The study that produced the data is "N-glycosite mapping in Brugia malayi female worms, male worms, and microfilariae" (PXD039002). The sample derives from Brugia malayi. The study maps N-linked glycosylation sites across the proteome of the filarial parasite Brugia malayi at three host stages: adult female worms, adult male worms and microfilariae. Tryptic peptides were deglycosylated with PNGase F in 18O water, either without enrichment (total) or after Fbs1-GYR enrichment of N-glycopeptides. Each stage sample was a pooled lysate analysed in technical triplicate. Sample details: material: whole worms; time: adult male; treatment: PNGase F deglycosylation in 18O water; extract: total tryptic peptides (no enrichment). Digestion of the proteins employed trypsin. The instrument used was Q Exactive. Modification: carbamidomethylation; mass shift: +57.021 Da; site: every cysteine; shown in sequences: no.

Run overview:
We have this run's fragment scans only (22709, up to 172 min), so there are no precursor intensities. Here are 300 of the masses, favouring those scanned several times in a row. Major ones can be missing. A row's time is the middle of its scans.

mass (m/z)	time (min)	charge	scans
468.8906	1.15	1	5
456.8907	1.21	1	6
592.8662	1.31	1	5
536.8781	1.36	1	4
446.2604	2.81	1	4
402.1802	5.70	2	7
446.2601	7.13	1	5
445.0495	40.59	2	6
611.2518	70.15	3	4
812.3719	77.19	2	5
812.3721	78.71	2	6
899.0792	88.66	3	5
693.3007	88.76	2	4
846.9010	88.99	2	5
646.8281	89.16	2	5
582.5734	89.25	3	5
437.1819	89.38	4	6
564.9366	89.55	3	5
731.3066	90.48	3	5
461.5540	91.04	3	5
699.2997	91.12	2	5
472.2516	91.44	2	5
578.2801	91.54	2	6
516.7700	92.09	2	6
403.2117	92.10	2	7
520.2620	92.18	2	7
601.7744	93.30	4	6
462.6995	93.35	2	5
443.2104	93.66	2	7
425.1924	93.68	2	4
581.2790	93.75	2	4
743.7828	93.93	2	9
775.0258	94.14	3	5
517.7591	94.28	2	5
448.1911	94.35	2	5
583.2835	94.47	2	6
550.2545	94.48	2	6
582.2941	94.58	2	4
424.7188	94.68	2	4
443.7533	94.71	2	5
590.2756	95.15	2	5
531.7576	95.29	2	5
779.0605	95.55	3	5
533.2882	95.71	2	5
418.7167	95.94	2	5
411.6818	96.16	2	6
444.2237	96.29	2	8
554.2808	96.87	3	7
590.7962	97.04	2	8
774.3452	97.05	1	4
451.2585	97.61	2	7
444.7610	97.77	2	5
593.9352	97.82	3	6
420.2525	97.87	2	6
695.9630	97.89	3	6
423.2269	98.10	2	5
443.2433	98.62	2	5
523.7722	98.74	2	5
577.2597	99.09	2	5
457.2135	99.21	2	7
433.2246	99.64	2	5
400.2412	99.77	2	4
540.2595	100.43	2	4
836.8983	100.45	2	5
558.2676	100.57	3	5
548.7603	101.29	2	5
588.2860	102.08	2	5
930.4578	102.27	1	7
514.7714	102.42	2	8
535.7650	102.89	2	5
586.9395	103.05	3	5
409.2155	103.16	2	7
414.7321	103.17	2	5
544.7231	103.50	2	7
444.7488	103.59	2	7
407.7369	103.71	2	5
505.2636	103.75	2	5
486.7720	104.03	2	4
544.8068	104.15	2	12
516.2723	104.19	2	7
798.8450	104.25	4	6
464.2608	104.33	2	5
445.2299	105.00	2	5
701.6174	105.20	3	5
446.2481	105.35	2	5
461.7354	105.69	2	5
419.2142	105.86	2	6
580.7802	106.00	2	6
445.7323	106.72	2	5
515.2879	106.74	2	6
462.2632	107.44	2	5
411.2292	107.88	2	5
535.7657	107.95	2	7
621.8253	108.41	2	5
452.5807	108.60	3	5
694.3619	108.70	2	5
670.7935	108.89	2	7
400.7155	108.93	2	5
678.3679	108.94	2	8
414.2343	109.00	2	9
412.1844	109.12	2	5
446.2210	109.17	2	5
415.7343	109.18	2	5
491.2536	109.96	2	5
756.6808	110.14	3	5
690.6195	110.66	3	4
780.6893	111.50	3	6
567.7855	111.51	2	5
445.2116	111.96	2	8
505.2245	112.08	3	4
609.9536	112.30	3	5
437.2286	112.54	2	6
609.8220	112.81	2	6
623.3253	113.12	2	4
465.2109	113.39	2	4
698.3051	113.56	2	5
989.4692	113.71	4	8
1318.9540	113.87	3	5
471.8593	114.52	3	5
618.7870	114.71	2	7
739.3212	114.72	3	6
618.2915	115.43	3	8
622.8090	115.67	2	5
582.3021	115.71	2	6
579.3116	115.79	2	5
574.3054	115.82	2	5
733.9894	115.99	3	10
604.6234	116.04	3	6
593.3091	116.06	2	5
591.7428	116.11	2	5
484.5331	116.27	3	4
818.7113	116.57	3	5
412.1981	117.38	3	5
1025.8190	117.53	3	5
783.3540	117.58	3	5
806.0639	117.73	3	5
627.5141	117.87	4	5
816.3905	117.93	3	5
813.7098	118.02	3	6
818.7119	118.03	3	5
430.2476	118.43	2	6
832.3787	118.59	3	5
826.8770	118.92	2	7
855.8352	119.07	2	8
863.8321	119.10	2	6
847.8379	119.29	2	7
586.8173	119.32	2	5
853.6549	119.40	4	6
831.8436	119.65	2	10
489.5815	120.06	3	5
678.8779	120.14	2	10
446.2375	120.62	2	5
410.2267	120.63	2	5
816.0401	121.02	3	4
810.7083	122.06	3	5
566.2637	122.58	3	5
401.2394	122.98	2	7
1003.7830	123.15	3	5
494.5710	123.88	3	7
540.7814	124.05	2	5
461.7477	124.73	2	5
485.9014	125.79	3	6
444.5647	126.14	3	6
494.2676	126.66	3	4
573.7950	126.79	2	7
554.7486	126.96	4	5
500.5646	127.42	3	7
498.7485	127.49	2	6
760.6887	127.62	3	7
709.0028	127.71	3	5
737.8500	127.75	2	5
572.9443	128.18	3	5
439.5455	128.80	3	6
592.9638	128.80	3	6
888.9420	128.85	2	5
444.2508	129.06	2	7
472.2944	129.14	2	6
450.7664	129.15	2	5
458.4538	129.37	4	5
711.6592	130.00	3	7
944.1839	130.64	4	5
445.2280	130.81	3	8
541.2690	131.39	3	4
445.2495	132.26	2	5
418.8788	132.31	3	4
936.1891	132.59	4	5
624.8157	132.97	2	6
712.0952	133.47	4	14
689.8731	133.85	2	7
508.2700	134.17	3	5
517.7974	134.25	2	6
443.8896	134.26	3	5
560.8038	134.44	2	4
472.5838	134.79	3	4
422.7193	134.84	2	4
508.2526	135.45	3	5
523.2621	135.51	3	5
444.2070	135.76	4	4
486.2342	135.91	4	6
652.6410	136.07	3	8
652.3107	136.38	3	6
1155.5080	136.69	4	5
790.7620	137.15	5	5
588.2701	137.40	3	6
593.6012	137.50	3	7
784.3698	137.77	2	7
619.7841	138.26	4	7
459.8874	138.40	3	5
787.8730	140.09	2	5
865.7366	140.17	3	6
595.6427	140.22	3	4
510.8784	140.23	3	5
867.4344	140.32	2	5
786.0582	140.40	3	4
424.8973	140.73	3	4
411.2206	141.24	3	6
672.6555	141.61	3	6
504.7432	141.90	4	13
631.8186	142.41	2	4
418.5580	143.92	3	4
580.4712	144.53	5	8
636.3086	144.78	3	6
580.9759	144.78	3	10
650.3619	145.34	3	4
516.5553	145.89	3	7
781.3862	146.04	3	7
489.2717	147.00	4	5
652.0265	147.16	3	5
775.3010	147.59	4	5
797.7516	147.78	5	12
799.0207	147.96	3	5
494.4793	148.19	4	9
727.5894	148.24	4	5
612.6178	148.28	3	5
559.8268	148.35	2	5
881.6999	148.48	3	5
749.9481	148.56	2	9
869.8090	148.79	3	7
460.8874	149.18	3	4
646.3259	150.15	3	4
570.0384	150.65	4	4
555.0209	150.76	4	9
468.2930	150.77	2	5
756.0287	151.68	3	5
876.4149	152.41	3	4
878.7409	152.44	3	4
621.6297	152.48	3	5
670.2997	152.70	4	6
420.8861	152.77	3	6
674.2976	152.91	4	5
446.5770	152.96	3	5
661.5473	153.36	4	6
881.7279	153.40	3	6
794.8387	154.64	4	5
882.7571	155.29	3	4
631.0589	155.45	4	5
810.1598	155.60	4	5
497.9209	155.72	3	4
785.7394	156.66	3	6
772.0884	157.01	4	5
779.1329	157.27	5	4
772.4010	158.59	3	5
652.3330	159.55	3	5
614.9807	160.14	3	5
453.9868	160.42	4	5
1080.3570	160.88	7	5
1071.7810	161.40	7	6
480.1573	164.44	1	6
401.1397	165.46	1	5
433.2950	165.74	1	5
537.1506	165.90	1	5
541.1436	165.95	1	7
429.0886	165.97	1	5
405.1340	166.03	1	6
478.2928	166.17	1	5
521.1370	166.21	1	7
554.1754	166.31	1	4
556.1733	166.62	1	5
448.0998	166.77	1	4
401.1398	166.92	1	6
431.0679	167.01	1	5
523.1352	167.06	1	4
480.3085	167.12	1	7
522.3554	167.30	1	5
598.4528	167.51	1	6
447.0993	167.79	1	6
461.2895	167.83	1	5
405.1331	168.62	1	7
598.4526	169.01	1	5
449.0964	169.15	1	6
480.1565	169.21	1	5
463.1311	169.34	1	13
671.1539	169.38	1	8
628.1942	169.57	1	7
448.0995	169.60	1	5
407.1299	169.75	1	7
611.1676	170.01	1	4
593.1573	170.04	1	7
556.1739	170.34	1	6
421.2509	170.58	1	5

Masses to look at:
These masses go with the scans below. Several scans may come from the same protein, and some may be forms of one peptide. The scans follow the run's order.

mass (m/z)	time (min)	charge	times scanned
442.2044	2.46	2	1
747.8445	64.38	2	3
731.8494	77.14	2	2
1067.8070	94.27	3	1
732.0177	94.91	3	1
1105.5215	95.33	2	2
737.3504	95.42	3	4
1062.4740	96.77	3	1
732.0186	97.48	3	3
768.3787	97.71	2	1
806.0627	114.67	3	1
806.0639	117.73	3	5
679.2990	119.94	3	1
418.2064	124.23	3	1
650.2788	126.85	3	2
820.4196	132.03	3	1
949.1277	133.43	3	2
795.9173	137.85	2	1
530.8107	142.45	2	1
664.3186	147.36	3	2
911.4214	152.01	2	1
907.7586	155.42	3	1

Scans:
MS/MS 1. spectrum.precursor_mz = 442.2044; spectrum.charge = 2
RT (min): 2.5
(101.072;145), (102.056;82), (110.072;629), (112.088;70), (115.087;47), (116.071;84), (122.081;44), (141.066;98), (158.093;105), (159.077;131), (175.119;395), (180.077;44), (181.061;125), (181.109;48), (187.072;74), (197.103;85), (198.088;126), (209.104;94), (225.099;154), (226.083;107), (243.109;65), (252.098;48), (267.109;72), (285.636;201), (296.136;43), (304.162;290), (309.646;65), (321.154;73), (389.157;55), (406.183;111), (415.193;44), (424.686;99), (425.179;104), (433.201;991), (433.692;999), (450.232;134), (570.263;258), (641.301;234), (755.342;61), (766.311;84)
Assignment: QNAHEER
Estimated confidence: 0.99
Source protein: T-complex protein 1 subunit beta (bma-cct-2, A0A0K0IYP3)
Labelled peaks: 101.072 [a1], 102.056 [E immonium], 110.072 [H immonium], 112.088 [R-NH3 immonium], 158.093 [y1-NH3], 175.119 [y1], 181.109 [int(AH-CO)], 209.104 [int(AH)], 225.099 [b2-H2O], 226.083 [b2-NH3], 243.109 [b2], 267.109 [int(HE)], 285.636 [y4++], 296.136 [b3-H2O], 304.162 [y2], 321.154 [y5++], 415.193 [y3-H2O], 433.201 [y3], 433.692 [precursor-NH3++], 570.263 [y4], 641.301 [y5], 755.342 [y6]

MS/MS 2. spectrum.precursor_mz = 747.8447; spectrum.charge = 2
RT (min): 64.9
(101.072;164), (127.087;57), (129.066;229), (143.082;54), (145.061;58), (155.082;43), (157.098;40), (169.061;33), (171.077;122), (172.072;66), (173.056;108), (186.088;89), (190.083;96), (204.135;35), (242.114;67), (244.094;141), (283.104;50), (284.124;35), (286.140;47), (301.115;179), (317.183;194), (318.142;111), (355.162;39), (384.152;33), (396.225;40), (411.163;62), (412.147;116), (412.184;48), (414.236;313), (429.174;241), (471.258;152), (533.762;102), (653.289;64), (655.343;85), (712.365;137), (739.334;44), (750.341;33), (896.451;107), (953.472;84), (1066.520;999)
Assignment: GADGQP(+15.99)GP(+15.99)AGP(+15.99)AGPP(+15.99)GK
Estimated confidence: 0.75
Source protein: Bm1714 (Bm1714, A0A0K0J2R7), if the peptide is right
Labelled peaks: 101.072 [a2], 127.087 [int(GP-CO)], 129.066 [b2], 143.082 [int(P(+15.99)G-CO)], 145.061 [int(DG-CO)], 155.082 [int(GP)], 171.077 [int(P(+15.99)G)], 173.056 [int(DG)], 186.088 [int(GQ)], 204.135 [y2], 242.114 [int(QP(+15.99))], 244.094 [b3], 283.104 [b4-H2O], 284.124 [int(P(+15.99)GP(+15.99))], 301.115 [b4], 317.183 [y3], 355.162 [int(P(+15.99)GP(+15.99)A)], 396.225 [y4-H2O], 411.163 [b5-H2O], 412.147 [b5-NH3], 412.184 [int(QP(+15.99)GP(+15.99))], 414.236 [y4], 429.174 [b5], 471.258 [y5], 533.762 [y12++], 655.343 [y7], 712.365 [y8], 739.334 [precursor-NH3++], 896.451 [y10], 953.472 [y11], 1066.520 [y12]

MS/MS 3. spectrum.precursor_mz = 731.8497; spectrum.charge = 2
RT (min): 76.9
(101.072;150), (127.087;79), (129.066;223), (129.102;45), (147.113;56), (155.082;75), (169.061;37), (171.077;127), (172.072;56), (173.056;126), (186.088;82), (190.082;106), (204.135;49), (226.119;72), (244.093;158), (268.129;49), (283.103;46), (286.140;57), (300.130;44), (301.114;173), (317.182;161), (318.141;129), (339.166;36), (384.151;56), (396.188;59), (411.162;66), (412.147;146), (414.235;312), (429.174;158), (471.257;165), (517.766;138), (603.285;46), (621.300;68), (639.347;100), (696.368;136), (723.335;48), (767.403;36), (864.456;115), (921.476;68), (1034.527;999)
Assignment: GADGQP(+15.99)GPAGPAGPP(+15.99)GK
Estimated confidence: 0.75
Source protein: Bm1714 (Bm1714, A0A0K0J2R7), if the peptide is right
Labelled peaks: 101.072 [a2], 127.087 [int(GP-CO)], 129.066 [b2], 129.102 [y1-H2O], 147.113 [y1], 155.082 [int(GP)], 171.077 [int(P(+15.99)G)], 173.056 [int(DG)], 186.088 [int(GQ)], 204.135 [y2], 226.119 [int(GPA)], 244.093 [b3], 268.129 [int(P(+15.99)GP)], 283.103 [b4-H2O], 301.114 [b4], 317.182 [y3], 339.166 [int(P(+15.99)GPA)], 396.188 [int(QP(+15.99)GP)], 411.162 [b5-H2O], 412.147 [b5-NH3], 414.235 [y4], 429.174 [b5], 471.257 [y5], 517.766 [y12++], 639.347 [y7], 696.368 [y8], 723.335 [precursor-NH3++], 767.403 [y9], 864.456 [y10], 921.476 [y11], 1034.527 [y12]

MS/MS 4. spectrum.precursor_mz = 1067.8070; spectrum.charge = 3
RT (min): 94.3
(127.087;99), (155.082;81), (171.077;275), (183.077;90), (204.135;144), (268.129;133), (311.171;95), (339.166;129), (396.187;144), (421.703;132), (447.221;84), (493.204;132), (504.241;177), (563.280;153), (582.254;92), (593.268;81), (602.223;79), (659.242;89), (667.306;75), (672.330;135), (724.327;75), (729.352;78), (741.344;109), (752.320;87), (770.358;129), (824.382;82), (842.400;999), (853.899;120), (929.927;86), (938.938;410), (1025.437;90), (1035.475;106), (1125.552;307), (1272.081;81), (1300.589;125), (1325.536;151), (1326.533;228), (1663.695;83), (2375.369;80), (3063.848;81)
Assignment: CEAGP(+15.99)AGPP(+15.99)GVNGEP(+15.99)GPAGPDGSP(+15.99)GLP(+15.99)GPAGNEGK
Estimated confidence: 0.35
Source protein: Bm1714 (Bm1714, A0A0K0J2R7), if the peptide is right
Labelled peaks: 127.087 [int(GP-CO)], 155.082 [int(GP)], 171.077 [int(GP(+15.99))], 204.135 [y2], 268.129 [int(GPP(+15.99))], 339.166 [int(P(+15.99)AGP)], 396.187 [int(P(+15.99)GPAG)], 421.703 [y9++], 447.221 [y4], 504.241 [y5], 563.280 [y12++], 602.223 [b6], 659.242 [b7], 672.330 [y7], 729.352 [y8], 741.344 [y16++], 824.382 [y9-H2O], 842.400 [y9], 853.899 [y19++], 929.927 [y21-H2O++], 938.938 [y21++], 1025.437 [b11], 1125.552 [y12], 1272.081 [y28++], 1300.589 [y29++], 1325.536 [b14], 1326.533 [b14 isotope], 1663.695 [b18]

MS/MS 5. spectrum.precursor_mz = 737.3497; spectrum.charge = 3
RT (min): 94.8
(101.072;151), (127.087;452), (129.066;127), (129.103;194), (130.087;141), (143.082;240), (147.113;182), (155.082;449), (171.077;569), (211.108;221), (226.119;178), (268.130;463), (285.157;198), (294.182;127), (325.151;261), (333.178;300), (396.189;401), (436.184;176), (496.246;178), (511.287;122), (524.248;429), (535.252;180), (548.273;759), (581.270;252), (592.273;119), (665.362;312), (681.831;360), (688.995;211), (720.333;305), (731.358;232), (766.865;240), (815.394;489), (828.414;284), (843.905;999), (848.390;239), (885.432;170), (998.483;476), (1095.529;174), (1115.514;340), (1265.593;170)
Assignment: GAP(+15.99)GPQGPP(+15.99)GPP(+15.99)GPP(+15.99)GPP(+15.99)GLDGEK
Estimated confidence: 0.65
Alternatives: GAPGP(+15.99)QGPP(+15.99)GPP(+15.99)GPP(+15.99)GPP(+15.99)GLDGEK (prob. 0.10)
The fragments leave the site open.
Source protein: Bm1714 (Bm1714, A0A0K0J2R7), if the peptide is right
Labelled peaks, assuming the first: 101.072 [a2], 127.087 [int(GP-CO)], 129.066 [b2], 129.103 [y1-H2O], 130.087 [y1-NH3], 143.082 [int(P(+15.99)G-CO)], 147.113 [y1], 155.082 [int(GP)], 171.077 [int(P(+15.99)G)], 211.108 [int(PP(+15.99))], 226.119 [int(PQ)], 268.130 [int(P(+15.99)GP)], 325.151 [int(GPP(+15.99)G)], 333.178 [y3], 396.189 [b5], 524.248 [b6], 535.252 [int(PP(+15.99)GPP(+15.99)G)], 548.273 [y11++], 581.270 [b7], 681.831 [y14++], 731.358 [y7], 766.865 [y16++], 815.394 [y17++], 828.414 [y8], 843.905 [y18++], 848.390 [b10], 885.432 [y9], 998.483 [y10], 1095.529 [y11], 1115.514 [b13], 1265.593 [y13]

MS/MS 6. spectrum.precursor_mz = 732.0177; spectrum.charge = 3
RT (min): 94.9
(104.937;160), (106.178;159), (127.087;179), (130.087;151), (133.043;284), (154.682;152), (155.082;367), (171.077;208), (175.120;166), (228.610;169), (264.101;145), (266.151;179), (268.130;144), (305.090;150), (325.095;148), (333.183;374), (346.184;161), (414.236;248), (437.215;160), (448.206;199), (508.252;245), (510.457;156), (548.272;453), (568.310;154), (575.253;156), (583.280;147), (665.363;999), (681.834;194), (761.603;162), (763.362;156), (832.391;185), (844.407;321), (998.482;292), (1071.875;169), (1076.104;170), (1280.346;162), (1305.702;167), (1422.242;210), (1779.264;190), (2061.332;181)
Assignment: GAPGPQGP(+15.99)PGPP(+15.99)GPPGP(+15.99)P(+15.99)GLDGEK
Estimated confidence: 0.15
Alternatives: GAPGPQGPP(+15.99)GP(+15.99)PGPPGP(+15.99)P(+15.99)GLDGEK (prob. 0.15)
The fragments leave the site open.
Source protein: Bm1714 (Bm1714, A0A0K0J2R7), if the peptide is right
Labelled peaks, assuming the first: 130.087 [y1-NH3], 268.130 [int(GP(+15.99)P)], 437.215 [int(PGPQG)], 448.206 [y4], 508.252 [b6], 548.272 [y11++], 681.834 [y14++], 832.391 [b10], 844.407 [y8], 998.482 [y10]

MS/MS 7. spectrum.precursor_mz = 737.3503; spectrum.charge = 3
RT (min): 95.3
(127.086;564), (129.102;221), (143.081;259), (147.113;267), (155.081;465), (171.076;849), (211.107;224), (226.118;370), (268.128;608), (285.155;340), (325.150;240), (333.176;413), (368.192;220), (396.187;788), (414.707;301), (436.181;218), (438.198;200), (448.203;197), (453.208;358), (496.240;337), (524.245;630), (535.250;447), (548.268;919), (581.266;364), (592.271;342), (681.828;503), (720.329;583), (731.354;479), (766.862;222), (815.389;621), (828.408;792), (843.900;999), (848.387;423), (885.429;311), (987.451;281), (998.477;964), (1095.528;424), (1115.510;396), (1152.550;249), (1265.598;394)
Assignment: GAP(+15.99)GPQGPP(+15.99)GPP(+15.99)GPP(+15.99)GPP(+15.99)GLDGEK
Estimated confidence: 0.60
Alternatives: GAPGP(+15.99)QGPP(+15.99)GPP(+15.99)GPP(+15.99)GPP(+15.99)GLDGEK (prob. 0.05)
The fragments leave the site open.
Source protein: Bm1714 (Bm1714, A0A0K0J2R7), if the peptide is right
Labelled peaks, assuming the first: 127.086 [int(GP-CO)], 129.102 [y1-H2O], 143.081 [int(P(+15.99)G-CO)], 147.113 [y1], 155.081 [int(GP)], 171.076 [int(P(+15.99)G)], 211.107 [int(PP(+15.99))], 226.118 [int(PQ)], 268.128 [int(P(+15.99)GP)], 325.150 [int(GPP(+15.99)G)], 333.176 [y3], 368.192 [a5], 396.187 [b5], 414.707 [y8++], 438.198 [int(P(+15.99)GPP(+15.99)G)], 448.203 [y4], 453.208 [int(P(+15.99)GPQG)], 496.240 [int(PP(+15.99)GLD)], 524.245 [b6], 535.250 [int(PP(+15.99)GPP(+15.99)G)], 548.268 [y11++], 581.266 [b7], 681.828 [y14++], 731.354 [y7], 766.862 [y16++], 815.389 [y17++], 828.408 [y8], 843.900 [y18++], 848.387 [b10], 885.429 [y9], 998.477 [y10], 1095.528 [y11], 1115.510 [b13], 1152.550 [y12], 1265.598 [y13]

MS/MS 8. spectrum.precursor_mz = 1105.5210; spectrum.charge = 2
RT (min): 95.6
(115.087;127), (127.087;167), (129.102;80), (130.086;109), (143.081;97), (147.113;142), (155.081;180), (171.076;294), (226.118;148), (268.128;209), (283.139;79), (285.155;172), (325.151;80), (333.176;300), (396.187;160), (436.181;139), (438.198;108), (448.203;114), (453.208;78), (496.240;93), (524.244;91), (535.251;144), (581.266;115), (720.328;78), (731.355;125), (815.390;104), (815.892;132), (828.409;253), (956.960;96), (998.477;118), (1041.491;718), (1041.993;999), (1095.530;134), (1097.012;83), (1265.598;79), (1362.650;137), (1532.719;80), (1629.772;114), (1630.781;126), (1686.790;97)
Assignment: GAPGP(+15.99)QGPP(+15.99)GPP(+15.99)GPP(+15.99)GPP(+15.99)GLDGEK
Estimated confidence: 0.55
Alternatives: GAP(+15.99)GPQGPP(+15.99)GPP(+15.99)GPP(+15.99)GPP(+15.99)GLDGEK (prob. 0.15)
The fragments leave the site open.
Source protein: Bm1714 (Bm1714, A0A0K0J2R7), if the peptide is right
Labelled peaks, assuming the first: 127.087 [int(PG-CO)], 129.102 [y1-H2O], 130.086 [y1-NH3], 143.081 [int(GP(+15.99)-CO)], 147.113 [y1], 155.081 [int(PG)], 171.076 [int(GP(+15.99))], 226.118 [b3], 268.128 [int(PGP(+15.99))], 283.139 [b4], 325.151 [int(GPP(+15.99)G)], 333.176 [y3], 396.187 [b5], 438.198 [int(P(+15.99)GPP(+15.99)G)], 448.203 [y4], 453.208 [int(PGP(+15.99)QG)], 496.240 [int(PP(+15.99)GLD)], 524.244 [b6], 535.251 [int(PP(+15.99)GPP(+15.99)G)], 581.266 [b7], 731.355 [y7], 815.390 [y17++], 815.892 [y17++ isotope], 828.409 [y8], 998.477 [y10], 1041.491 [y22++], 1041.993 [y22++ isotope], 1095.530 [y11], 1097.012 [precursor-NH3++], 1265.598 [y13], 1362.650 [y14], 1532.719 [y16], 1629.772 [y17], 1630.781 [y17 isotope], 1686.790 [y18]

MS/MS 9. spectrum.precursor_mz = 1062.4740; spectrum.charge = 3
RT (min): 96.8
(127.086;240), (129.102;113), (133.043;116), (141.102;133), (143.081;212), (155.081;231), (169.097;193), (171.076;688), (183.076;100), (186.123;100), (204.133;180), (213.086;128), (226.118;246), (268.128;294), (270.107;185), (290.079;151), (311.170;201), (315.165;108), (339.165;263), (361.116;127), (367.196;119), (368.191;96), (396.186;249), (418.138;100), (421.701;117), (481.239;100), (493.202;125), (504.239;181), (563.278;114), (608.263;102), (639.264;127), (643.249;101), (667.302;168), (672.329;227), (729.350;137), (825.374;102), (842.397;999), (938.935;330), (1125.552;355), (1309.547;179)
Assignment: CEAGPAGPP(+15.99)GVNGEP(+15.99)GPAGPDGSP(+15.99)GLP(+15.99)GPAGNEGK
Estimated confidence: 0.30
Source protein: Bm1714 (Bm1714, A0A0K0J2R7), if the peptide is right
Labelled peaks: 127.086 [int(GP-CO)], 129.102 [y1-H2O], 133.043 [a1], 141.102 [int(PA-CO)], 143.081 [int(P(+15.99)G-CO)], 155.081 [int(GP)], 169.097 [int(PA)], 171.076 [int(P(+15.99)G)], 186.123 [y2-H2O], 204.133 [y2], 213.086 [int(PD)], 226.118 [int(AGP)], 268.128 [int(GPP(+15.99))], 270.107 [int(GPD)], 290.079 [b2], 315.165 [y3-H2O], 339.165 [int(AGPP(+15.99))], 361.116 [b3], 367.196 [int(PP(+15.99)GV)], 396.186 [int(P(+15.99)GPAG)], 418.138 [b4], 421.701 [y9++], 481.239 [int(PP(+15.99)GVN)], 504.239 [y5], 563.278 [y12++], 643.249 [b7], 672.329 [y7], 729.350 [y8], 825.374 [y9-NH3], 842.397 [y9], 938.935 [y21++], 1125.552 [y12], 1309.547 [b14]

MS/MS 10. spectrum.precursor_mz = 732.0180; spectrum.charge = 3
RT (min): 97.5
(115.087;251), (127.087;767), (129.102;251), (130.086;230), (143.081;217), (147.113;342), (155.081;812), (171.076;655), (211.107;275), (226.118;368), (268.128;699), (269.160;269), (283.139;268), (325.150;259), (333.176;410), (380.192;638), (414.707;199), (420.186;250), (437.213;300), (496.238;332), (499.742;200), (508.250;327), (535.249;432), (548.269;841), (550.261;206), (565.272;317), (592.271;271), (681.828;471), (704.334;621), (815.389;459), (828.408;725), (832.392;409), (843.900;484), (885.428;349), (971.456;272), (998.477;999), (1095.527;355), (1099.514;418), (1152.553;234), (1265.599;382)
Assignment: GAPGPQGPP(+15.99)GPP(+15.99)GPP(+15.99)GPP(+15.99)GLDGEK
Estimated confidence: 0.65
Source protein: Bm1714 (Bm1714, A0A0K0J2R7), if the peptide is right
Labelled peaks: 127.087 [int(PG-CO)], 129.102 [y1-H2O], 130.086 [y1-NH3], 143.081 [int(P(+15.99)G-CO)], 147.113 [y1], 155.081 [int(PG)], 171.076 [int(P(+15.99)G)], 211.107 [int(PP(+15.99))], 226.118 [b3], 268.128 [int(GPP(+15.99))], 283.139 [b4], 325.150 [int(GPP(+15.99)G)], 333.176 [y3], 380.192 [b5], 414.707 [y8++], 437.213 [int(PGPQG)], 496.238 [int(PP(+15.99)GLD)], 499.742 [y10++], 508.250 [b6], 535.249 [int(PP(+15.99)GPP(+15.99)G)], 548.269 [y11++], 550.261 [int(PQGPP(+15.99)G)], 565.272 [b7], 681.828 [y14++], 815.389 [y17++], 828.408 [y8], 832.392 [b10], 843.900 [y18++], 885.428 [y9], 998.477 [y10], 1095.527 [y11], 1099.514 [b13], 1152.553 [y12], 1265.599 [y13]

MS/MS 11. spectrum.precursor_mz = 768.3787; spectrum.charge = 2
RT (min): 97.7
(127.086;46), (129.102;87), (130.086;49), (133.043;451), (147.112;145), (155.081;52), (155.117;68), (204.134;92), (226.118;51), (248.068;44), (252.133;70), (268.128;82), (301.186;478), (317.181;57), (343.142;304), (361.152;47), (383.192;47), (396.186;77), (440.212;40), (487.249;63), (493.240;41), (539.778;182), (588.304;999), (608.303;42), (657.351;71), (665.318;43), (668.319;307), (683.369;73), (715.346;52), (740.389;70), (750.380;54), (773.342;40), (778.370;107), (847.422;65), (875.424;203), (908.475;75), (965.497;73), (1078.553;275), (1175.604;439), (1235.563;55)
Assignment: ISCPP(+15.99)GPAGPVGEPGK
Estimated confidence: 0.90
Source protein: Bm1714 (Bm1714, A0A0K0J2R7)
Labelled peaks: 127.086 [int(GP-CO)], 129.102 [y1-H2O], 130.086 [y1-NH3], 133.043 [C(cam) immonium], 147.112 [y1], 155.081 [int(GP)], 204.134 [y2], 226.118 [int(GPA)], 248.068 [int(SC)], 268.128 [int(PP(+15.99)G)], 301.186 [y3], 343.142 [b3-H2O], 361.152 [b3], 383.192 [int(PVGE)], 396.186 [int(P(+15.99)GPAG)], 487.249 [y5], 493.240 [int(PP(+15.99)GPAG)], 539.778 [y12++], 588.304 [y13++], 668.319 [y14++], 683.369 [y7], 740.389 [y8], 908.475 [y10], 965.497 [y11], 1078.553 [y12], 1175.604 [y13], 1235.563 [b13]

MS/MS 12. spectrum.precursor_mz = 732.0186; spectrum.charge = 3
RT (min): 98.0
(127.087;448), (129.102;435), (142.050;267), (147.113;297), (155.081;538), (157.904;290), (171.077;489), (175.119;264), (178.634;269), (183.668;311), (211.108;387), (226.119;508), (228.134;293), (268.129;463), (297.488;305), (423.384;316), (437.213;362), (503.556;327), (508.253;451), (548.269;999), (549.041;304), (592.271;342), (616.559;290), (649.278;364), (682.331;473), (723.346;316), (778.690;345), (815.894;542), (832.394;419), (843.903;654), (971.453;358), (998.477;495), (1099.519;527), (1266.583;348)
Assignment: GAPGPQGPP(+15.99)GP(+15.99)PGPP(+15.99)GP(+15.99)PGLDGEK
Estimated confidence: 0.10
Alternatives: GAPGPQGP(+15.99)PGPP(+15.99)GPP(+15.99)GP(+15.99)PGLDGEK (prob. 0.10); GAPGPQGP(+15.99)PGP(+15.99)PGPP(+15.99)GPP(+15.99)GLDGEK (prob. 0.10)
The fragments leave the site open.
Source protein: Bm1714 (Bm1714, A0A0K0J2R7), if the peptide is right
Labelled peaks, assuming the first: 129.102 [y1-H2O], 147.113 [y1], 226.119 [b3], 268.129 [int(GPP(+15.99))], 437.213 [int(PGPQG)], 508.253 [b6], 548.269 [y11++], 832.394 [b10], 843.903 [y18++], 998.477 [y10], 1099.519 [b13]

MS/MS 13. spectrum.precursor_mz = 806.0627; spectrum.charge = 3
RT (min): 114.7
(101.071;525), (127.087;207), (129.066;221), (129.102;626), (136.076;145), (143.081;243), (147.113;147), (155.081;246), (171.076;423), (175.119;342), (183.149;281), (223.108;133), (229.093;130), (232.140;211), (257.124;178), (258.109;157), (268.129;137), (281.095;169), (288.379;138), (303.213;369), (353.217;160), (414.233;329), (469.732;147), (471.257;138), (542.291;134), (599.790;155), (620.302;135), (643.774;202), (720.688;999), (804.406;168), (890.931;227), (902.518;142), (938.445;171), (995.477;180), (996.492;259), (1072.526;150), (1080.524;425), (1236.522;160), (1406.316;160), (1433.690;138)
Assignment: AGQP(+15.99)GPIGDAGKP(+15.99)GSVGPP(+15.99)GEAGPP(+15.99)GK
Estimated confidence: 0.30
Source protein: Bm1714 (Bm1714, A0A0K0J2R7), if the peptide is right
Labelled peaks: 101.071 [a2], 129.066 [b2], 129.102 [y1-H2O], 147.113 [y1], 257.124 [b3], 258.109 [int(P(+15.99)GS)], 268.129 [int(P(+15.99)GP)], 414.233 [y4], 469.732 [y10++], 471.257 [y5], 542.291 [y6], 620.302 [b7-NH3], 720.688 [y24+++], 804.406 [y18++], 995.477 [y11], 1080.524 [y24++]

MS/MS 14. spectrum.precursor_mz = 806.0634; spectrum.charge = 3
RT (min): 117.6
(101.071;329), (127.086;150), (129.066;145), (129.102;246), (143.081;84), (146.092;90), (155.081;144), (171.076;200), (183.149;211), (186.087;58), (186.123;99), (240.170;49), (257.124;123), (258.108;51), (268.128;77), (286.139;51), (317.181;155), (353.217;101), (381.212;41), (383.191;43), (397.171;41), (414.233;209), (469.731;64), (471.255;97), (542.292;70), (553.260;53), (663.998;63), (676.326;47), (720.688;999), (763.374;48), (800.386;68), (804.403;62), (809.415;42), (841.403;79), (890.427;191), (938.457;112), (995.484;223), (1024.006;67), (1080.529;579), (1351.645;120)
Assignment: AGQP(+15.99)GPIGDAGKP(+15.99)GSVGPP(+15.99)GEAGPP(+15.99)GK
Estimated confidence: 0.75
Source protein: Bm1714 (Bm1714, A0A0K0J2R7), if the peptide is right
Labelled peaks: 101.071 [a2], 127.086 [int(GP-CO)], 129.066 [b2], 129.102 [y1-H2O], 143.081 [int(P(+15.99)G-CO)], 155.081 [int(GP)], 171.076 [int(P(+15.99)G)], 186.087 [int(GQ)], 186.123 [y2-H2O], 257.124 [b3], 258.108 [int(P(+15.99)GS)], 268.128 [int(P(+15.99)GP)], 286.139 [int(IGD)], 317.181 [y3], 381.212 [int(P(+15.99)GPI)], 383.191 [int(PIGD)], 397.171 [int(PP(+15.99)GE)], 414.233 [y4], 469.731 [y10++], 471.255 [y5], 542.292 [y6], 553.260 [int(P(+15.99)GPIGD)], 676.326 [y15++], 720.688 [y24+++], 763.374 [y25+++], 800.386 [precursor-NH3+++], 804.403 [y18++], 841.403 [y9], 890.427 [y20++], 938.457 [y10], 995.484 [y11], 1024.006 [y23++], 1080.529 [y24++], 1351.645 [y15]

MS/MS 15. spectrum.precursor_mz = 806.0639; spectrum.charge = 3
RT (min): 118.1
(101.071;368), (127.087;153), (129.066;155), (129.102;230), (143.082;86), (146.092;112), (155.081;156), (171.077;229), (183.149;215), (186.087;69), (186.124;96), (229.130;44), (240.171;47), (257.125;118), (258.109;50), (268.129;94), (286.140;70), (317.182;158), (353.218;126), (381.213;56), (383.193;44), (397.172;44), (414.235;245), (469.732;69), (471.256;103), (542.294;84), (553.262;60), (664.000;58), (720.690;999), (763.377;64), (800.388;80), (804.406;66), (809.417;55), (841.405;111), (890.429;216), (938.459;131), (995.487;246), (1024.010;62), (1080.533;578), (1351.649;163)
Assignment: AGQP(+15.99)GPIGDAGKP(+15.99)GSVGPP(+15.99)GEAGPP(+15.99)GK
Estimated confidence: 0.75
Source protein: Bm1714 (Bm1714, A0A0K0J2R7), if the peptide is right
Labelled peaks: 101.071 [a2], 127.087 [int(GP-CO)], 129.066 [b2], 129.102 [y1-H2O], 143.082 [int(P(+15.99)G-CO)], 155.081 [int(GP)], 171.077 [int(P(+15.99)G)], 186.087 [int(GQ)], 186.124 [y2-H2O], 229.130 [a3], 257.125 [b3], 258.109 [int(P(+15.99)GS)], 268.129 [int(P(+15.99)GP)], 286.140 [int(IGD)], 317.182 [y3], 381.213 [int(P(+15.99)GPI)], 383.193 [int(PIGD)], 397.172 [int(PP(+15.99)GE)], 414.235 [y4], 469.732 [y10++], 471.256 [y5], 542.294 [y6], 553.262 [int(P(+15.99)GPIGD)], 720.690 [y24+++], 763.377 [y25+++], 800.388 [precursor-NH3+++], 804.406 [y18++], 841.405 [y9], 890.429 [y20++], 938.459 [y10], 995.487 [y11], 1024.010 [y23++], 1080.533 [y24++], 1351.649 [y15]

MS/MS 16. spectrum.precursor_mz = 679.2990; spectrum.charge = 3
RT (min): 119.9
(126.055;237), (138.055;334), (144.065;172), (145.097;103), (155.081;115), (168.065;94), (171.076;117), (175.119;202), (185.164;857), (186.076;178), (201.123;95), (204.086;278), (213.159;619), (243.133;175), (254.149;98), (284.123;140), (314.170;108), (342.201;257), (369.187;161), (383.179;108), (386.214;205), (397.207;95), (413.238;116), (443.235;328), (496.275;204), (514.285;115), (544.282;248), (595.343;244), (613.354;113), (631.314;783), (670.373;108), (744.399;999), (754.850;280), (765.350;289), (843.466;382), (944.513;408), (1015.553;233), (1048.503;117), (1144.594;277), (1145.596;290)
Assignment: no peptide assigned
Several fragments fit a peptide of similar m/z: VLEATVISTGPGGR/2 at m/z 678.88, with 175.119 [y1], 213.159 [b2], 342.201 [b3], 386.214 [y4], 413.238 [b4], 443.235 [y5], 514.285 [b5], 544.282 [y6], 613.354 [b6], 631.314 [y7], 744.399 [y8], 843.466 [y9], 944.513 [y10], 1015.553 [y11], 1144.594 [y12]

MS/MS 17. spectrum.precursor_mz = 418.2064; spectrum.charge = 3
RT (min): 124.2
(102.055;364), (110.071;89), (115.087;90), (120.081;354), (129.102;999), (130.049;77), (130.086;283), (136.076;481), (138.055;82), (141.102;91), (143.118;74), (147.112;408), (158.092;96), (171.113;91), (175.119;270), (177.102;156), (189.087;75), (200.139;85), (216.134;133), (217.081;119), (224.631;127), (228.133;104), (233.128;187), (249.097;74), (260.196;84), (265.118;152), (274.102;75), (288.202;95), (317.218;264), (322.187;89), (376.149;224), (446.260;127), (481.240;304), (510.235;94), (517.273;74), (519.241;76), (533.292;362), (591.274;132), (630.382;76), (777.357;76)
Assignment: SKPYDESEGLK
Estimated confidence: 0.99
Source protein: Bm1194 (Bm1194, A0A0J9XPN8)
Labelled peaks: 102.055 [E immonium], 129.102 [y1-H2O], 130.086 [y1-NH3], 136.076 [Y immonium], 147.112 [y1], 216.134 [b2], 260.196 [y2], 274.102 [int(SEG)], 317.218 [y3], 376.149 [int(PYD)], 446.260 [y4], 510.235 [y9-H2O++], 519.241 [y9++], 533.292 [y5], 591.274 [b5], 777.357 [y7]

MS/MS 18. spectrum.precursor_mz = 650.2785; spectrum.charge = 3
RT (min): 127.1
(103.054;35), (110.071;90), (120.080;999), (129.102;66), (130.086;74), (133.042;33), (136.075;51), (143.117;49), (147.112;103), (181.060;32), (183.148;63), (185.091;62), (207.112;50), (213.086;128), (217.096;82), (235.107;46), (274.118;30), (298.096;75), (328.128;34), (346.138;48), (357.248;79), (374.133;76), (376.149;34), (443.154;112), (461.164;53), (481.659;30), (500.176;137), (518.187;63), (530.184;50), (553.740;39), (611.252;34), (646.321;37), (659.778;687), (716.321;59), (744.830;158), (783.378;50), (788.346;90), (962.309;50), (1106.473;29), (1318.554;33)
Assignment: (-17.03)-QDFSGLPDYCHCEPIK
Estimated confidence: 0.99
Source protein: Bm1714 (Bm1714, A0A0K0J2R7)
Labelled peaks: 110.071 [H immonium], 120.080 [F immonium], 129.102 [y1-H2O], 130.086 [y1-NH3], 133.042 [C(cam) immonium], 136.075 [Y immonium], 147.112 [y1], 185.091 [int(PD-CO)], 207.112 [int(FS-CO)], 213.086 [int(PD)], 217.096 [int(FS-H2O)], 235.107 [int(FS)], 298.096 [int(CH)], 346.138 [a3], 357.248 [y3], 374.133 [b3], 376.149 [int(PDY)], 443.154 [b4-H2O], 461.164 [b4], 500.176 [b5-H2O], 518.187 [b5], 553.740 [y8++], 611.252 [y9++], 646.321 [y5], 659.778 [y10++], 716.321 [y11++], 744.830 [y12++], 783.378 [y6], 788.346 [y13++], 1106.473 [y8], 1318.554 [y10]

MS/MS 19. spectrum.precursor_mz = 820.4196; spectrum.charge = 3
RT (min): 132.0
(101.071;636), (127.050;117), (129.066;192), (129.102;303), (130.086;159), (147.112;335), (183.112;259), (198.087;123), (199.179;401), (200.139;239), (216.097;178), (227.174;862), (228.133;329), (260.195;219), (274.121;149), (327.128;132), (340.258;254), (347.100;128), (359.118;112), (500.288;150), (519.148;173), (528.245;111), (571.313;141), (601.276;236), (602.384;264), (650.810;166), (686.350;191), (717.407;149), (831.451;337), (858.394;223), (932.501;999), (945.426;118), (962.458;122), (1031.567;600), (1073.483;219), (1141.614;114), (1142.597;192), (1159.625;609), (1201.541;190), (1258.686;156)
Assignment: ILLCGEGDSQQVQVTNDGATILK
Estimated confidence: 0.99
Source protein: T-complex protein 1 subunit beta (bma-cct-2, A0A0K0IYP3)
Labelled peaks: 101.071 [Q immonium], 129.066 [int(GA)], 129.102 [y1-H2O], 130.086 [y1-NH3], 147.112 [y1], 198.087 [int(SQ-H2O)], 199.179 [a2], 200.139 [int(QV-CO)], 216.097 [int(SQ)], 227.174 [b2], 228.133 [int(QV)], 260.195 [y2], 274.121 [int(LC)], 340.258 [b3], 347.100 [int(CGE)], 359.118 [int(GEGD)], 500.288 [b4], 571.313 [y11-H2O++], 602.384 [y6], 686.350 [b6], 717.407 [y7], 831.451 [y8], 858.394 [b8], 932.501 [y9], 945.426 [b9], 1031.567 [y10], 1073.483 [b10], 1141.614 [y11-H2O], 1142.597 [y11-NH3], 1159.625 [y11], 1201.541 [b11], 1258.686 [y12]

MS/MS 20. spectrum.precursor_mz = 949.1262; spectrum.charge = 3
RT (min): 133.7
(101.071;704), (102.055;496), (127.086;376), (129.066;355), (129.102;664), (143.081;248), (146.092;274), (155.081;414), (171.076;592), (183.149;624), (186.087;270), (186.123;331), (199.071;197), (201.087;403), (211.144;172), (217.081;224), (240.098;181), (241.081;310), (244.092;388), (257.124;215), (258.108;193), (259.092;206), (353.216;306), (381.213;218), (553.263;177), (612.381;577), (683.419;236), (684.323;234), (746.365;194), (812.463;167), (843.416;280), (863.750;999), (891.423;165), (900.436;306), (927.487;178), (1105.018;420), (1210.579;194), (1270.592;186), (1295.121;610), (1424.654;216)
Assignment: AGQP(+15.99)GPIGDAGKP(+15.99)GSVGPP(+15.99)GEAGPP(+15.99)GKDGEK
Estimated confidence: 0.35
Source protein: Bm1714 (Bm1714, A0A0K0J2R7), if the peptide is right
Labelled peaks: 101.071 [a2], 102.055 [E immonium], 129.066 [b2], 129.102 [y1-H2O], 240.098 [b3-NH3], 244.092 [int(GDA)], 257.124 [b3], 258.108 [int(P(+15.99)GS)], 381.213 [int(P(+15.99)GPI)], 553.263 [int(P(+15.99)GPIGD)], 684.323 [y14++], 746.365 [y7], 843.416 [y8], 863.750 [y28+++], 900.436 [y9], 1105.018 [y24++], 1270.592 [y13], 1295.121 [y28++], 1424.654 [y15]

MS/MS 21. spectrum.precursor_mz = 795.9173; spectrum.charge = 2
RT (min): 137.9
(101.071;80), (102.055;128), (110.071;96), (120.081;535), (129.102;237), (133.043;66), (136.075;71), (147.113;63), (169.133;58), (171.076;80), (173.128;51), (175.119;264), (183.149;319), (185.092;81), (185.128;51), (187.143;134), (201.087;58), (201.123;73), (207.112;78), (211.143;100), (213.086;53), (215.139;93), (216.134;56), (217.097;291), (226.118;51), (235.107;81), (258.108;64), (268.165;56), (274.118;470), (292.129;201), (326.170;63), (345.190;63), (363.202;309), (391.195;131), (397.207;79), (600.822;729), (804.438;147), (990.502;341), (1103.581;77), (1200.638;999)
Assignment: FSGVPIGEACSIVVR
Estimated confidence: 0.99
Source protein: T-complex protein 1 subunit beta (bma-cct-2, A0A0K0IYP3)
Labelled peaks: 102.055 [E immonium], 120.081 [F immonium], 133.043 [C(cam) immonium], 173.128 [int(SI-CO)], 175.119 [y1], 183.149 [int(PI-CO)], 201.087 [int(EA)], 201.123 [int(SI)], 207.112 [a2], 211.143 [int(PI)], 217.097 [b2-H2O], 235.107 [b2], 258.108 [int(GEA)], 268.165 [int(PIG)], 274.118 [b3-H2O], 292.129 [b3], 363.202 [a4], 391.195 [b4], 397.207 [int(PIGE)], 600.822 [y11++], 804.438 [y7], 990.502 [y9], 1103.581 [y10], 1200.638 [y11]

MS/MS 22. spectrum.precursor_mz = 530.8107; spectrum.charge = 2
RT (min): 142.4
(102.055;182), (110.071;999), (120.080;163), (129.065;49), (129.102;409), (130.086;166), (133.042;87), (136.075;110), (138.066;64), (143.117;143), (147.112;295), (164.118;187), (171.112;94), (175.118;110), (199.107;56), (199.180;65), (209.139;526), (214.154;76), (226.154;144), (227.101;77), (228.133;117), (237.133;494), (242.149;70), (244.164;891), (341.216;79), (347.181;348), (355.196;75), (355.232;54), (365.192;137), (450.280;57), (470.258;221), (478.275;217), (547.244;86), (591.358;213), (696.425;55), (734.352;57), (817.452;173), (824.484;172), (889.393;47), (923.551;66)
Assignment: HVQIIPEPK
Estimated confidence: 0.99
Source protein: Bm1194 (Bm1194, A0A0J9XPN8)
Labelled peaks: 102.055 [E immonium], 110.071 [H immonium], 129.102 [y1-H2O], 130.086 [y1-NH3], 147.112 [y1], 199.107 [int(PE-CO)], 209.139 [a2], 214.154 [int(QI-CO)], 226.154 [y2-H2O], 227.101 [int(PE)], 228.133 [int(VQ)], 237.133 [b2], 242.149 [int(QI)], 244.164 [y2], 341.216 [int(VQI)], 347.181 [b3-H2O], 355.196 [y3-H2O], 355.232 [int(QII)], 365.192 [b3], 450.280 [a4], 470.258 [y4], 478.275 [b4], 591.358 [b5], 696.425 [y6], 817.452 [b7], 824.484 [y7], 923.551 [y8]

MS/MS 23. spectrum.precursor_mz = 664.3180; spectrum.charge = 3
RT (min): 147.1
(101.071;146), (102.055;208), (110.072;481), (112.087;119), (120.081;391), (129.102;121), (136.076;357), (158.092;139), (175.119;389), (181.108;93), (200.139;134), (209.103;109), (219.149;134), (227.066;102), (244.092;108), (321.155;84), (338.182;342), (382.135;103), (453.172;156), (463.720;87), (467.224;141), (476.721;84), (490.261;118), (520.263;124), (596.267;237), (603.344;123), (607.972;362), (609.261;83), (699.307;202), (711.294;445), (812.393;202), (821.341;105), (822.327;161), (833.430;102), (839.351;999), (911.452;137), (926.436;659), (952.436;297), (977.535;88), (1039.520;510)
Assignment: FVAHEDLNLIQDEEYR
Estimated confidence: 0.90
Source protein: Bm1194 (Bm1194, A0A0J9XPN8)
Labelled peaks: 101.071 [Q immonium], 102.055 [E immonium], 110.072 [H immonium], 112.087 [R-NH3 immonium], 120.081 [F immonium], 136.076 [Y immonium], 158.092 [y1-NH3], 175.119 [y1], 181.108 [int(AH-CO)], 209.103 [int(AH)], 219.149 [a2], 244.092 [int(QD)], 321.155 [y2-NH3], 338.182 [y2], 382.135 [int(HED)], 453.172 [int(AHED)], 463.720 [b8++], 467.224 [y3], 476.721 [y7++], 520.263 [b9++], 596.267 [y4], 699.307 [b6], 711.294 [y5], 812.393 [b7], 821.341 [y6-H2O], 822.327 [y6-NH3], 839.351 [y6], 926.436 [b8], 952.436 [y7], 1039.520 [b9]

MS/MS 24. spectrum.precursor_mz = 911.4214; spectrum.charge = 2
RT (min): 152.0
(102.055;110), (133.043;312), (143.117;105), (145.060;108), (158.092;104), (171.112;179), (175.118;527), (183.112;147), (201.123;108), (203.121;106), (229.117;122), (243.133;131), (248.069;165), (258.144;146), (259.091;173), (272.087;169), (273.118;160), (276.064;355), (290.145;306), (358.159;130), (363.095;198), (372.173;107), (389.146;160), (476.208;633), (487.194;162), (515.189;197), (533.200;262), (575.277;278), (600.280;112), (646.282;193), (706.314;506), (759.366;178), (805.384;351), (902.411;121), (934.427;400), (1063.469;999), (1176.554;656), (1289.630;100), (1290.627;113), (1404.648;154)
Assignment: LGSCDLIEEVMVGEDR
Estimated confidence: 0.99
Source protein: T-complex protein 1 subunit beta (bma-cct-2, A0A0K0IYP3)
Labelled peaks: 102.055 [E immonium], 133.043 [C(cam) immonium], 143.117 [a2], 145.060 [int(GS)], 158.092 [y1-NH3], 171.112 [b2], 175.118 [y1], 201.123 [int(DL-CO)], 229.117 [int(DL)], 243.133 [int(IE)], 248.069 [int(SC)], 258.144 [b3], 259.091 [int(EE)], 273.118 [y2-NH3], 276.064 [int(CD)], 290.145 [y2], 358.159 [int(EEV)], 363.095 [int(SCD)], 372.173 [int(IEE)], 389.146 [int(CDL)], 476.208 [y4], 515.189 [b5-H2O], 533.200 [b5], 575.277 [y5], 646.282 [b6], 706.314 [y6], 759.366 [b7], 805.384 [y7], 902.411 [precursor-H2O++], 934.427 [y8], 1063.469 [y9], 1176.554 [y10], 1289.630 [y11], 1290.627 [y11 isotope]

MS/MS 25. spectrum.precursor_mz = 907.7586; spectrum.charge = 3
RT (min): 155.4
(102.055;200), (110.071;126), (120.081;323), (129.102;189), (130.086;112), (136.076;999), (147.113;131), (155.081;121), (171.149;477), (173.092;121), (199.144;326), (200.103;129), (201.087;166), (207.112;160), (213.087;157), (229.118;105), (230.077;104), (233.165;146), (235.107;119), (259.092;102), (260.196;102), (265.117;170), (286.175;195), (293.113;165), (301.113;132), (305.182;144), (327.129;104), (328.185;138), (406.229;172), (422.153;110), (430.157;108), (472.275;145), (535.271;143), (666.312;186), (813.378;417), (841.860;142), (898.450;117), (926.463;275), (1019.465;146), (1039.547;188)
Assignment: VVEYEEAQAYAEDNALLFMETSAK
Estimated confidence: 0.90
Source protein: small monomeric GTPase (bma-rab-5.2, A0A0H5BRY3)
Labelled peaks: 102.055 [E immonium], 120.081 [F immonium], 129.102 [y1-H2O], 130.086 [y1-NH3], 136.076 [Y immonium], 147.113 [y1], 171.149 [a2], 173.092 [int(EA-CO)], 199.144 [b2], 200.103 [int(AQ)], 201.087 [int(EA)], 207.112 [int(AY-CO)], 229.118 [int(VE)], 230.077 [int(DN)], 235.107 [int(AY)], 259.092 [int(EE)], 265.117 [int(EY-CO)], 293.113 [int(EY)], 301.113 [int(DNA)], 305.182 [y3], 328.185 [b3], 406.229 [y4], 422.153 [int(EYE)], 430.157 [int(AEDN)], 535.271 [y5], 666.312 [y6], 813.378 [y7], 926.463 [y8], 1019.465 [b9], 1039.547 [y9]

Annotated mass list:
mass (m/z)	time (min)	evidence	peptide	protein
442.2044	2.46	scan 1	QNAHEER	bma-cct-2
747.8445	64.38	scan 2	GADGQP(+15.99)GP(+15.99)AGP(+15.99)AGPP(+15.99)GK (uncertain)	Bm1714 (A0A0K0J2R7), if the peptide is right
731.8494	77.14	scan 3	GADGQP(+15.99)GPAGPAGPP(+15.99)GK (uncertain)	Bm1714 (A0A0K0J2R7), if the peptide is right
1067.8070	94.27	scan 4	CEAGP(+15.99)AGPP(+15.99)GVNGEP(+15.99)GPAGPDGSP(+15.99)GLP(+15.99)GPAGNEGK (only a guess)	Bm1714 (A0A0K0J2R7), if the peptide is right
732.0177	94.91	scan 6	GAPGPQGP(+15.99)PGPP(+15.99)GPPGP(+15.99)P(+15.99)GLDGEK (only a guess)	Bm1714 (A0A0K0J2R7), if the peptide is right
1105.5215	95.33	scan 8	GAPGP(+15.99)QGPP(+15.99)GPP(+15.99)GPP(+15.99)GPP(+15.99)GLDGEK (uncertain)	Bm1714 (A0A0K0J2R7), if the peptide is right
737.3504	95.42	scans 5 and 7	GAP(+15.99)GPQGPP(+15.99)GPP(+15.99)GPP(+15.99)GPP(+15.99)GLDGEK (uncertain)	Bm1714 (A0A0K0J2R7), if the peptide is right
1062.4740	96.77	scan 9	CEAGPAGPP(+15.99)GVNGEP(+15.99)GPAGPDGSP(+15.99)GLP(+15.99)GPAGNEGK (only a guess)	Bm1714 (A0A0K0J2R7), if the peptide is right
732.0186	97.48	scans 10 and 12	GAPGPQGPP(+15.99)GPP(+15.99)GPP(+15.99)GPP(+15.99)GLDGEK (uncertain)	Bm1714 (A0A0K0J2R7), if the peptide is right
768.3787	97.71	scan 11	ISCPP(+15.99)GPAGPVGEPGK	Bm1714 (A0A0K0J2R7)
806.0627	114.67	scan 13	AGQP(+15.99)GPIGDAGKP(+15.99)GSVGPP(+15.99)GEAGPP(+15.99)GK (only a guess)	Bm1714 (A0A0K0J2R7), if the peptide is right
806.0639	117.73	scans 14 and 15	AGQP(+15.99)GPIGDAGKP(+15.99)GSVGPP(+15.99)GEAGPP(+15.99)GK (uncertain)	Bm1714 (A0A0K0J2R7), if the peptide is right
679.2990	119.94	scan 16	unassigned	-
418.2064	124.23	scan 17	SKPYDESEGLK	Bm1194 (A0A0J9XPN8)
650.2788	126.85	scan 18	(-17.03)-QDFSGLPDYCHCEPIK	Bm1714 (A0A0K0J2R7)
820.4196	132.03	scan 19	ILLCGEGDSQQVQVTNDGATILK	bma-cct-2
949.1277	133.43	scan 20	AGQP(+15.99)GPIGDAGKP(+15.99)GSVGPP(+15.99)GEAGPP(+15.99)GKDGEK (only a guess)	Bm1714 (A0A0K0J2R7), if the peptide is right
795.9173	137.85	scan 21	FSGVPIGEACSIVVR	bma-cct-2
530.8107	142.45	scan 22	HVQIIPEPK	Bm1194 (A0A0J9XPN8)
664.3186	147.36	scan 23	FVAHEDLNLIQDEEYR	Bm1194 (A0A0J9XPN8)
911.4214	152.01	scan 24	LGSCDLIEEVMVGEDR	bma-cct-2
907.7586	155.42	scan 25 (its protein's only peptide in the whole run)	VVEYEEAQAYAEDNALLFMETSAK	bma-rab-5.2 (rests on one peptide)

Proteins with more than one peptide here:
- Scans 1, 19, 21 and 24: 4 peptides of T-complex protein 1 subunit beta (bma-cct-2, A0A0K0IYP3). These scans cover residues 9-15, 46-68, 337-352 and 356-370 of its 529 residues.
- Scans 11 and 18: 2 peptides of Bm1714 (Bm1714, A0A0K0J2R7). These scans cover residues 85-116 of its 298 residues. Scans 2, 3, 4, 5, 6, 7, 8, 9, 10, 12, 13, 14, 15 and 20 may belong here too.
- Scans 17, 22 and 23: 3 peptides of Bm1194 (Bm1194, A0A0J9XPN8). These scans cover residues 19-34 and 130-149 of its 247 residues.